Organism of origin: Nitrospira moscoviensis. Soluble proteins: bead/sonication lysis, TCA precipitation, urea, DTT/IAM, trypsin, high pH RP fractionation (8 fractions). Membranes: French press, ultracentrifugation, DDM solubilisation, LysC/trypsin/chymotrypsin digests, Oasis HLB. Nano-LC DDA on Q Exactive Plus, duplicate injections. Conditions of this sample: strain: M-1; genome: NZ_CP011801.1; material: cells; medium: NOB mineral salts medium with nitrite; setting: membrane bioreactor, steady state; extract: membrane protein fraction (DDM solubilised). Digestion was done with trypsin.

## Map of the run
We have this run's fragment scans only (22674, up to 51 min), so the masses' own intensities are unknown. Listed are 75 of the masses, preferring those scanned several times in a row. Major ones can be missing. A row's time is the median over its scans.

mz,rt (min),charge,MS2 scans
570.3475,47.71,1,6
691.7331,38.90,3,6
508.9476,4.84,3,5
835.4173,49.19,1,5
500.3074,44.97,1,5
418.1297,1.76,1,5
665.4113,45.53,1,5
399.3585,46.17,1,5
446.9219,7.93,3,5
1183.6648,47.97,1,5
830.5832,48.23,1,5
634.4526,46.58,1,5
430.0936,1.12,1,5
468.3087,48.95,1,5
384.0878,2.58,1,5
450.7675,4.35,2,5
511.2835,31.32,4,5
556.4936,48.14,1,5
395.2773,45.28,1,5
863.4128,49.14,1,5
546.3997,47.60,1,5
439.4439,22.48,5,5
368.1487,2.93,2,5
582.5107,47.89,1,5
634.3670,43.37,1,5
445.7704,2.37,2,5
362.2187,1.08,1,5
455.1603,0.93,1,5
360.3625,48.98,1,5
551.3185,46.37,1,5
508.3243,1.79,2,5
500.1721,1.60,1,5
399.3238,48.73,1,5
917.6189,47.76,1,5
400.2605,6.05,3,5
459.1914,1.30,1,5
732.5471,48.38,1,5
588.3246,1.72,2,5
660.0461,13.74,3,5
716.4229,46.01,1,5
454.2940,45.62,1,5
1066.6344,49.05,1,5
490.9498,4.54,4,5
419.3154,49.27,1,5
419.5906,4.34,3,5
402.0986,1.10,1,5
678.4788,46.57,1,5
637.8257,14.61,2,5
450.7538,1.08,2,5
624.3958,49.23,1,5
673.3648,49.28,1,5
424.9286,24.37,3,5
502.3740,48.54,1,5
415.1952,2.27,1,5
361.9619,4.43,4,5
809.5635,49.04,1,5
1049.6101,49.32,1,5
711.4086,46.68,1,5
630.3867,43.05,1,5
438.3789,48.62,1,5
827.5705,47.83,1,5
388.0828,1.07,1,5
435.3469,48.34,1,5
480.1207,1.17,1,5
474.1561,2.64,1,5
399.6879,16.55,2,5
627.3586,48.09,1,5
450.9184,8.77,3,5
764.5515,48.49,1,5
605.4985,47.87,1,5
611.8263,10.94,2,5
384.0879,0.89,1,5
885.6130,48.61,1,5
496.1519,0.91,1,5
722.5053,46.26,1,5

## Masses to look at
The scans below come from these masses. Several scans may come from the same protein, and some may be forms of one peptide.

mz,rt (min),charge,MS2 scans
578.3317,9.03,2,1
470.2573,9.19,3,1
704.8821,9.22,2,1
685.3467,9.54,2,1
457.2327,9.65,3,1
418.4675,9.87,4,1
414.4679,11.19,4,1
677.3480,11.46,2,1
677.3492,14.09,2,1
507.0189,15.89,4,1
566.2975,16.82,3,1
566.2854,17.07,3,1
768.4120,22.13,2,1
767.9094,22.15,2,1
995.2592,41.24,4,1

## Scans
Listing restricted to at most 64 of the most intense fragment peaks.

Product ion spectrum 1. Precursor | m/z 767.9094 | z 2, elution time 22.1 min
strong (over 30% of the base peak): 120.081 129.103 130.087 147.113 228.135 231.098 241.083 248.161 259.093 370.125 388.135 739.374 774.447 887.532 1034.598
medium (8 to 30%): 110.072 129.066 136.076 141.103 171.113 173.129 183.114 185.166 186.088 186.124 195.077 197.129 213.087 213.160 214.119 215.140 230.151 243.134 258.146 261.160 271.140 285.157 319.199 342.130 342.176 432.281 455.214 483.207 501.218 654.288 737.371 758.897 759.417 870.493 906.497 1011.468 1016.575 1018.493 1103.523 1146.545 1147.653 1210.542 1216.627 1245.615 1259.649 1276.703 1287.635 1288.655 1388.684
What each peak is: y_1 (147.113), y_2 (248.161), y_3 (319.199), y_4 (432.281), y_7 (774.447), y_8 (887.532), y_9 (1034.598), b_2 (259.093), b_3 (388.135), b_4 (501.218), b_9 (1103.523), b_10 (1216.627), b_12 (1388.684), y_1-H2O (129.103), y_1-NH3 (130.087), y_2-H2O (230.151), y_8-NH3 (870.493), y_9-H2O (1016.575), b_2-H2O (241.083), b_3-H2O (370.125), b_4-H2O (483.207), a_2 (231.098), parent-H2O 2+ (758.897), int(LG) (171.113), int(EI-CO) (215.140), int(EI) (243.134), int(IF) (261.160), immonium F (120.081)
Best candidate: EEEIFLGREIATK
Certainty: confident
Runners-up: none

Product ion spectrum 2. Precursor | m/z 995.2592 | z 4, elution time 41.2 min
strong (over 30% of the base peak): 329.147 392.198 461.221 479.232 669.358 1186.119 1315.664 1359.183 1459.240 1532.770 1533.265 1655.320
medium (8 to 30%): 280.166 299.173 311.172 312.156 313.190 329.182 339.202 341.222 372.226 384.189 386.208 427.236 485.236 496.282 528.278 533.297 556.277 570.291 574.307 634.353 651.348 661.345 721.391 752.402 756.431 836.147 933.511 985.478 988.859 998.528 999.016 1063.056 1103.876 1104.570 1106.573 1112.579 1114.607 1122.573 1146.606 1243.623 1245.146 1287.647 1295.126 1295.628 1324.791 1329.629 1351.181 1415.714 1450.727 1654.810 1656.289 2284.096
What each peak is: y_6 (721.391), y_18 2+ (998.528), y_19 2+ (1063.056), y_20 2+ (1112.579), y_21 2+ (1186.119), y_22 2+ (1243.623), y_24 2+ (1315.664), y_25 2+ (1359.183), y_26 2+ (1415.714), y_27 2+ (1459.240), y_28 2+ (1532.770), y_30 2+ (1654.810), b_4 (313.190), b_7 (570.291), b_8 (669.358), y_27-NH3 2+ (1450.727), b_8-H2O (651.348), int(AGEA) (329.147), int(PFF) (392.198), int(PFFS) (479.232), y_28 2+ 13C (1533.265), y_30 2+ 13C (1655.320)
Best candidate: AIAGEAGVPFFSISGSDFVEMFVGVGASRVRDLFEQGK with an M+1 precursor
Certainty: probable
Runners-up: none

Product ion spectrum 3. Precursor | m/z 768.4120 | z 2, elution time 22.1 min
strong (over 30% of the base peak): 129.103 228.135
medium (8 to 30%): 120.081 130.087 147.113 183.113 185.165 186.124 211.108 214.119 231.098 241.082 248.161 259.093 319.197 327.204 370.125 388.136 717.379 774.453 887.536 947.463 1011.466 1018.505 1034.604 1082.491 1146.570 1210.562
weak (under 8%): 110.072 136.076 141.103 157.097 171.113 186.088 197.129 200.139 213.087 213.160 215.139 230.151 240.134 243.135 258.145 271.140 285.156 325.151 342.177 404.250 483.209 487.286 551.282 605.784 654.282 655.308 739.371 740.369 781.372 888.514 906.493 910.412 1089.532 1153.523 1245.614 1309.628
What each peak is: y_1 (147.113), y_2 (248.161), y_3 (319.197), y_7 (774.453), y_8 (887.536), y_9 (1034.604), b_2 (259.093), b_3 (388.136), y_1-H2O (129.103), y_1-NH3 (130.087), y_2-H2O (230.151), b_2-H2O (241.082), b_3-H2O (370.125), b_4-H2O (483.209), a_2 (231.098), immonium F (120.081)
Best candidate: EEEIFLGREIATK with an M+1 precursor
Certainty: confident
Runners-up: none

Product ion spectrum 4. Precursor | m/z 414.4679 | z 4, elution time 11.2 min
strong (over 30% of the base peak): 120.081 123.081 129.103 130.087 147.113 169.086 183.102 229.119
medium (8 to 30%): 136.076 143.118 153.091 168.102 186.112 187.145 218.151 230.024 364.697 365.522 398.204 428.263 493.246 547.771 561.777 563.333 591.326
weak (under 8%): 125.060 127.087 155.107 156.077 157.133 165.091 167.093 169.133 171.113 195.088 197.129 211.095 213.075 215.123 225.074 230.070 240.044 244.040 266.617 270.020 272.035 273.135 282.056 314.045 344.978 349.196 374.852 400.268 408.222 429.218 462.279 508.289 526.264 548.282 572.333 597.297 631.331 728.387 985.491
What each peak is: y_1 (147.113), y_2 (218.151), y_3 (349.196), y_4 (462.279), b_4 (428.263), b_5 (591.326), b_6 (728.387), b_6 2+ (364.697), b_7 2+ (429.218), b_9 (985.491), b_9 2+ (493.246), b_10 2+ (561.777), b_10 3+ (374.852), b_11 2+ (597.297), y_1-H2O (129.103), y_1-NH3 (130.087), a_4 (400.268), a_5 (563.333), immonium Y (136.076)
Best candidate: RVTAYHEAGHALMAK
Certainty: confident
Runners-up: none

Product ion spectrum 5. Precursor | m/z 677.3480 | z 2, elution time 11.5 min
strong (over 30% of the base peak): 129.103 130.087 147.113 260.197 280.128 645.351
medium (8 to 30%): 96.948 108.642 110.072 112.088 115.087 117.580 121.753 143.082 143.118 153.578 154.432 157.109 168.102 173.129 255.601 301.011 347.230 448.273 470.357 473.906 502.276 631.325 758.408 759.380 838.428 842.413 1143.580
What each peak is: y_1 (147.113), y_2 (260.197), y_3 (347.230), y_4 (448.273), b_4 (502.276), b_5 (631.325), b_6 (759.380), y_1-H2O (129.103), y_1-NH3 (130.087), b_7-CH4SO (842.413), b_10-CH4SO (1143.580), parent-CH4SO 2+ (645.351), immonium R-NH3 (112.088)
Best candidate: RMLTEQM[+15.9949]TSLK
Certainty: confident
Runners-up: none

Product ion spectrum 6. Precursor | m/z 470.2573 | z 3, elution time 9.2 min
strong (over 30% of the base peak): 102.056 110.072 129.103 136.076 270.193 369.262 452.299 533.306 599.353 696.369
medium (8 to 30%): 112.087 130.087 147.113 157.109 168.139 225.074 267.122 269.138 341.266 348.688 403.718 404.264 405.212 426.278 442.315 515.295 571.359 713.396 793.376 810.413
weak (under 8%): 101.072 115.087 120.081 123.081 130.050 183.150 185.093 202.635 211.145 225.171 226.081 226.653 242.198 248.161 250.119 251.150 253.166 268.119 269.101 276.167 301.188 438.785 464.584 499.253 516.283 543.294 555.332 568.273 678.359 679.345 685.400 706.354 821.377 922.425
What each peak is: y_1 (147.113), y_2 (248.161), y_3 (404.264), y_3 2+ (202.635), y_4 (533.306), y_5 (696.369), y_5 2+ (348.688), y_6 (810.413), b_2 (270.193), b_3 (369.262), b_5 (599.353), b_6 (713.396), y_1-H2O (129.103), y_1-NH3 (130.087), y_4-H2O (515.295), y_4-NH3 (516.283), y_5-H2O (678.359), y_5-NH3 (679.345), y_7-NH3 (922.425), b_2-NH3 (253.166), b_4-H2O (452.299), b_4-H2O 2+ (226.653), a_2 (242.198), a_3 (341.266), a_5 (571.359), a_6 (685.400), parent-NH3 3+ (464.584), immonium E (102.056), immonium R-NH3 (112.087), immonium Y (136.076)
Best candidate: RLVTENYERTK
Certainty: confident
Runners-up: none

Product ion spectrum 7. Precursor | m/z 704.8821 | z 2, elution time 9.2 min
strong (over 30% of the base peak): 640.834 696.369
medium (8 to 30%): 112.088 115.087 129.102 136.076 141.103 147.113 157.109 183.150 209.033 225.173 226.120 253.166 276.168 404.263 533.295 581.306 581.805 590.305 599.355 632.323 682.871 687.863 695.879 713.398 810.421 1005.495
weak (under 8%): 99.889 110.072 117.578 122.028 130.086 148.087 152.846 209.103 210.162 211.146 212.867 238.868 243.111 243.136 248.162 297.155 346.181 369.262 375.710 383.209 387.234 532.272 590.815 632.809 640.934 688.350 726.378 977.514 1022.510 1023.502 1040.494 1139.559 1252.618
The same neutral mass as scan 6, at another charge and at about the same time. The peaks in common include scan 6's b_3, b_5, b_6, y_1, y_2, y_3, y_5 and y_6.
What each peak is: y_1 (147.113), y_2 (248.162), y_3 (404.263), y_5 (696.369), y_6 (810.421), y_8 (1040.494), y_9 (1139.559), b_3 (369.262), b_5 (599.355), b_6 (713.398), b_8 (1005.495), b_9 2+ (581.306), y_1-H2O (129.102), y_1-NH3 (130.086), y_3-NH3 (387.234), y_8-H2O (1022.510), b_2-NH3 (253.166), a_8 (977.514), parent-H2O 2+ (695.879), immonium R-NH3 (112.088), immonium Y (136.076), b_9 2+ 13C (581.805)
Best candidate: RLVTENYERTK
Certainty: confident
Runners-up: none

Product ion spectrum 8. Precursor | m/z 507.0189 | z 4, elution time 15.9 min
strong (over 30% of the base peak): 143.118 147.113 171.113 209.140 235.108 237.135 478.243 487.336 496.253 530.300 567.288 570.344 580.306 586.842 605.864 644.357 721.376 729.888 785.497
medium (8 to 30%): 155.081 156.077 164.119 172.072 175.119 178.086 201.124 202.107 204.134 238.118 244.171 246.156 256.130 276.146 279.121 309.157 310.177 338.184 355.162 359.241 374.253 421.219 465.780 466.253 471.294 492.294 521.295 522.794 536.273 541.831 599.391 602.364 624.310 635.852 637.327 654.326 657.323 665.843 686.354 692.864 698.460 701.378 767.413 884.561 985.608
What each peak is: y_1 (147.113), y_3 (374.253), y_4 (487.336), y_4 2+ (244.171), y_5 (602.364), y_8 2+ (465.780), y_9 2+ (530.300), y_10 2+ (586.842), y_11 2+ (644.357), y_12 2+ (701.378), y_13 2+ (729.888), b_2 (237.135), b_3 (338.184), b_5 (496.253), b_6 (567.288), b_7 (624.310), y_9-H2O 2+ (521.295), y_12-NH3 2+ (692.864), y_13-NH3 2+ (721.376), b_4-H2O (421.219), b_5-H2O (478.243), a_2 (209.140), int(GN) (172.072), int(VT) (201.124)
Best candidate: HVTTGAGNDLERATDLARK
Certainty: confident
Runners-up: none

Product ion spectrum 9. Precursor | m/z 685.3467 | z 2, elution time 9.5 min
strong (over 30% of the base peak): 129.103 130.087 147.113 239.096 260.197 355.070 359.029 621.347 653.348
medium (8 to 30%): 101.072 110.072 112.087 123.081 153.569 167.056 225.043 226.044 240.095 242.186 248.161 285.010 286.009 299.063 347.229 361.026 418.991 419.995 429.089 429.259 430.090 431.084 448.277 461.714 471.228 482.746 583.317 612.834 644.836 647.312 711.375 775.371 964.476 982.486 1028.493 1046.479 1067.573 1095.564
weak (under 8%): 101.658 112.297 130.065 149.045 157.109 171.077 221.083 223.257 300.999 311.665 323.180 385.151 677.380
Against scan 5, this peptide measures about 16.00 Da heavier. Shared peaks include that scan's y_1, y_2, y_3 and y_4. Moved by the same mass: that scan's b_5 to 647.312, b_6 to 775.371.
What each peak is: y_1 (147.113), y_2 (260.197), y_3 (347.229), y_4 (448.277), b_5 (647.312), b_6 (775.371), b_7 2+ (461.714), y_1-H2O (129.103), y_1-NH3 (130.087), y_2-H2O (242.186), b_5-CH4SO (583.317), b_6-CH4SO (711.375), parent-CH4SO 2+ (653.348), immonium Q (101.072), immonium R-NH3 (112.087)
Best candidate: RM[+15.9949]LTEQM[+15.9949]TSLK
Certainty: confident
Runners-up: none

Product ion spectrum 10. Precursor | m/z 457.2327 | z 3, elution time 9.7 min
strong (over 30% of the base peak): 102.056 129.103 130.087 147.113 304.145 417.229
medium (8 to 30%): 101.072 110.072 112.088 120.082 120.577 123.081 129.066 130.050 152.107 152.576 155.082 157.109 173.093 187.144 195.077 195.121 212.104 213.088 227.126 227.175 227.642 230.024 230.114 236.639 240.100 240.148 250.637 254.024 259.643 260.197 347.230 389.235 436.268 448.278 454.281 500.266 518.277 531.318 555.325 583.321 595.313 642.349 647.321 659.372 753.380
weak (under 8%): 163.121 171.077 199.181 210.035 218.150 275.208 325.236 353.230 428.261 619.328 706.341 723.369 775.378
Same neutral mass as scan 9, at another charge and at about the same time. Shared peaks include scan 9's b_5, b_6, y_1, y_2, y_3 and y_4.
What each peak is: y_1 (147.113), y_2 (260.197), y_3 (347.230), y_4 (448.278), y_5 (595.313), y_6 (723.369), b_2 (304.145), b_2 2+ (152.576), b_3 (417.229), b_4 (518.277), b_4 2+ (259.643), b_5 (647.321), b_6 (775.378), y_1-H2O (129.103), y_1-NH3 (130.087), y_5-CH4SO (531.318), y_6-CH4SO (659.372), y_6-NH3 (706.341), b_2-CH4SO (240.148), b_3-CH4SO (353.230), b_4-CH4SO (454.281), b_4-H2O (500.266), b_4-H2O 2+ (250.637), b_5-CH4SO (583.321), a_3 (389.235), a_5 (619.328), immonium Q (101.072), immonium E (102.056), immonium R-NH3 (112.088)
Best candidate: RM[+15.9949]LTEQM[+15.9949]TSLK
Certainty: confident
Runners-up: none

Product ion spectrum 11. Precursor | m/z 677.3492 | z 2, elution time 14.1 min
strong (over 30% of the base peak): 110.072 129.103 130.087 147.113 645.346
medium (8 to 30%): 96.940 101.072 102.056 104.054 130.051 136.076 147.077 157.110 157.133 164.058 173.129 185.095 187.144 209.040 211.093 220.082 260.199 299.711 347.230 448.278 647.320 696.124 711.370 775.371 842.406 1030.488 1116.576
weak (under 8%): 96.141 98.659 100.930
The same precursor as scan 5, but 3 min later. A modification may sit on another residue here, which would move the fragments between the two sites. Recurring here: scan 5's y_1, y_2, y_3 and y_4.
What each peak is: y_1 (147.113), y_2 (260.199), y_3 (347.230), y_4 (448.278), b_5 (647.320), y_1-H2O (129.103), y_1-NH3 (130.087), parent-CH4SO 2+ (645.346), immonium Q (101.072), immonium E (102.056), immonium M (104.054)
Best candidate: RM[+15.9949]LTEQMTSLK
Certainty: confident
Runners-up: none

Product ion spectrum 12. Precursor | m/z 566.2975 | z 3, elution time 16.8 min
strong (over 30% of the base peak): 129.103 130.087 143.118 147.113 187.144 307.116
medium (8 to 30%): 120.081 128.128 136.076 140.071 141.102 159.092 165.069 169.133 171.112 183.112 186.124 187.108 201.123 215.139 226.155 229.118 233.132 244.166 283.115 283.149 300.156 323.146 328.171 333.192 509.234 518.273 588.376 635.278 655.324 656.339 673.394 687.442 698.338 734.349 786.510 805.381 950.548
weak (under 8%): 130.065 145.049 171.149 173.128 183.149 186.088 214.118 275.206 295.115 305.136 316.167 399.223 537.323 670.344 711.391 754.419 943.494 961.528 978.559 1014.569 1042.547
What each peak is: y_1 (147.113), y_2 (333.192), y_4 (518.273), y_5 (655.324), y_5 2+ (328.171), y_8 (1014.569), y_12 2+ (711.391), b_8 (943.494), b_9 (1042.547), y_1-H2O (129.103), y_1-NH3 (130.087), y_2-NH3 (316.167), b_9-CH4SO (978.559), int(HGQ) (323.146), immonium F (120.081), immonium W (159.092)
Best candidate: M[+15.9949]QGPRPFLVHGQWK
Certainty: confident
Runners-up: none

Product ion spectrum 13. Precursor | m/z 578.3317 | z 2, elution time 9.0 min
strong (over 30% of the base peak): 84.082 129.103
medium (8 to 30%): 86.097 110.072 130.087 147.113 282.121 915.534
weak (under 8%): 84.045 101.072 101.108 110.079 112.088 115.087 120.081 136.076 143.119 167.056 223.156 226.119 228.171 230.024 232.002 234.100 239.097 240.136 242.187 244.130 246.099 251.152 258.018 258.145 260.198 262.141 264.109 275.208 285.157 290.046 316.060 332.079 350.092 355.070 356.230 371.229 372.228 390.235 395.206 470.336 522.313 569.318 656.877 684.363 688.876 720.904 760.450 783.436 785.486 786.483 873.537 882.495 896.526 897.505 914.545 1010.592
What each peak is: y_1 (147.113), y_2 (262.141), y_3 (390.235), y_7 (760.450), y_8 (873.537), y_9 (1010.592), b_3 (282.121), b_4 (395.206), y_1-H2O (129.103), y_1-NH3 (130.087), y_2-H2O (244.130), y_3-H2O (372.228), b_3-H2O (264.109), parent-NH3 2+ (569.318), int(SAV-H2O) (240.136), int(SAV) (258.145), int(ISAV) (371.229), immonium K-NH3 (84.082), immonium L/I (86.097), immonium K (101.108), immonium H (110.072)
Best candidate: GSHISAVLKDK with an M+1 precursor
Certainty: confident
Runners-up: none

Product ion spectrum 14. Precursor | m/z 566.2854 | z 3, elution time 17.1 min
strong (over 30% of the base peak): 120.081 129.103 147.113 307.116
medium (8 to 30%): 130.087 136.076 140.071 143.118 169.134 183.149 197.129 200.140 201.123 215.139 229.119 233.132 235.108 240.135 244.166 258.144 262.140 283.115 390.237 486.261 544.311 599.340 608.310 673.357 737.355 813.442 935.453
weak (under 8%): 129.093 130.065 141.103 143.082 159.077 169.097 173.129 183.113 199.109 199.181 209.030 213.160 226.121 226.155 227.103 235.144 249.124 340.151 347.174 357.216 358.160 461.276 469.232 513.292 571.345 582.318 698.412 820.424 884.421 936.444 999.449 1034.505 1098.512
What each peak is: y_1 (147.113), y_2 (262.140), y_3 (390.237), y_4 (461.276), y_5 (608.310), y_6 (737.355), y_7 (884.421), y_8 (999.449), y_9 (1098.512), b_2 (258.144), b_3 (357.216), b_4 (486.261), b_5 (599.340), b_6 (698.412), b_7 (813.442), y_1-H2O (129.103), y_1-NH3 (130.087), y_5-CH4SO (544.311), y_6-CH4SO (673.357), y_7-CH4SO (820.424), y_8-CH4SO (935.453), b_2-H2O (240.135), b_4-NH3 (469.232), b_5-NH3 (582.318), a_5 (571.345), int(EVE-H2O) (340.151), int(M[+15.9949]AK) (347.174), int(EVE) (358.160), immonium F (120.081)
Best candidate: KEVEIVDFEM[+15.9949]AKDK
Certainty: probable
Runners-up: none

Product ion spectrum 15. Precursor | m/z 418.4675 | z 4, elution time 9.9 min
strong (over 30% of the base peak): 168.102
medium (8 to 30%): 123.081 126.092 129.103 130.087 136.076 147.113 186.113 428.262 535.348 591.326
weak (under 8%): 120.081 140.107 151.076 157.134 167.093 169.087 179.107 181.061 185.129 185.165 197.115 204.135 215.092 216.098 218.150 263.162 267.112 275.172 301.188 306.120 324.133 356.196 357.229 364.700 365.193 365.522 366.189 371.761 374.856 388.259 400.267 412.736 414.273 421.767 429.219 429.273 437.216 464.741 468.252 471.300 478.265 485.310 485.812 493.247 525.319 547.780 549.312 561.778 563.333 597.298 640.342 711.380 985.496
Against scan 4, the neutral mass is about 16.00 Da heavier. Shared peaks include that scan's b_7 2+, b_9, b_9 2+, b_10 2+, b_10 3+, b_11 2+, y_1 and y_2. Shifted by that mass: that scan's y_3 to 365.193, y_4 to 478.265.
What each peak is: y_1 (147.113), y_2 (218.150), y_3 (365.193), y_4 (478.265), y_5 (549.312), b_3 (357.229), b_4 (428.262), b_5 (591.326), b_6 2+ (364.700), b_7 2+ (429.219), b_8 2+ (464.741), b_9 (985.496), b_9 2+ (493.247), b_10 2+ (561.778), b_10 3+ (374.856), b_11 2+ (597.298), y_1-H2O (129.103), y_1-NH3 (130.087), y_3-CH4SO (301.188), y_4-CH4SO (414.273), y_5-CH4SO (485.310), b_2-NH3 2+ (120.081), a_4 (400.267), a_5 (563.333), immonium Y (136.076)
Best candidate: RVTAYHEAGHALM[+15.9949]AK
Certainty: confident
Runners-up: none

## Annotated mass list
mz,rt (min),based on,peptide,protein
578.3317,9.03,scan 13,GSHISAVLKDK with an M+1 precursor,ftsH
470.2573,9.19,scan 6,RLVTENYERTK,ftsH
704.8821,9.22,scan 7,RLVTENYERTK,ftsH
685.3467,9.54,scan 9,RM[+15.9949]LTEQM[+15.9949]TSLK,ftsH
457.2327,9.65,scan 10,RM[+15.9949]LTEQM[+15.9949]TSLK,ftsH
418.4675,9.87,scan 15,RVTAYHEAGHALM[+15.9949]AK,ftsH
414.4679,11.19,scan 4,RVTAYHEAGHALMAK,ftsH
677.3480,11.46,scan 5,RMLTEQM[+15.9949]TSLK,ftsH
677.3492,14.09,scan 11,RM[+15.9949]LTEQMTSLK,ftsH
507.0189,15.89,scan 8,HVTTGAGNDLERATDLARK,ftsH
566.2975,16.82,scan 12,M[+15.9949]QGPRPFLVHGQWK,NAD-dependent aldehyde dehydrogenase (A0A0K2GIB6)
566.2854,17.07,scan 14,KEVEIVDFEM[+15.9949]AKDK,ftsH
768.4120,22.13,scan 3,EEEIFLGREIATK with an M+1 precursor,ftsH
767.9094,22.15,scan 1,EEEIFLGREIATK,ftsH
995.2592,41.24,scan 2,AIAGEAGVPFFSISGSDFVEMFVGVGASRVRDLFEQGK with an M+1 precursor,ftsH

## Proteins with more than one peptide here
- Scans 1, 2, 3, 4, 5, 6, 7, 8, 9, 10, 11, 13, 14 and 15: 8 peptides of ATP-dependent zinc metalloprotease FtsH (ftsH, A0A0K2GB75). These scans cover residues 57-67, 206-243, 380-393, 411-425, 484-502, 522-534 and 551-572 of its 603 residues.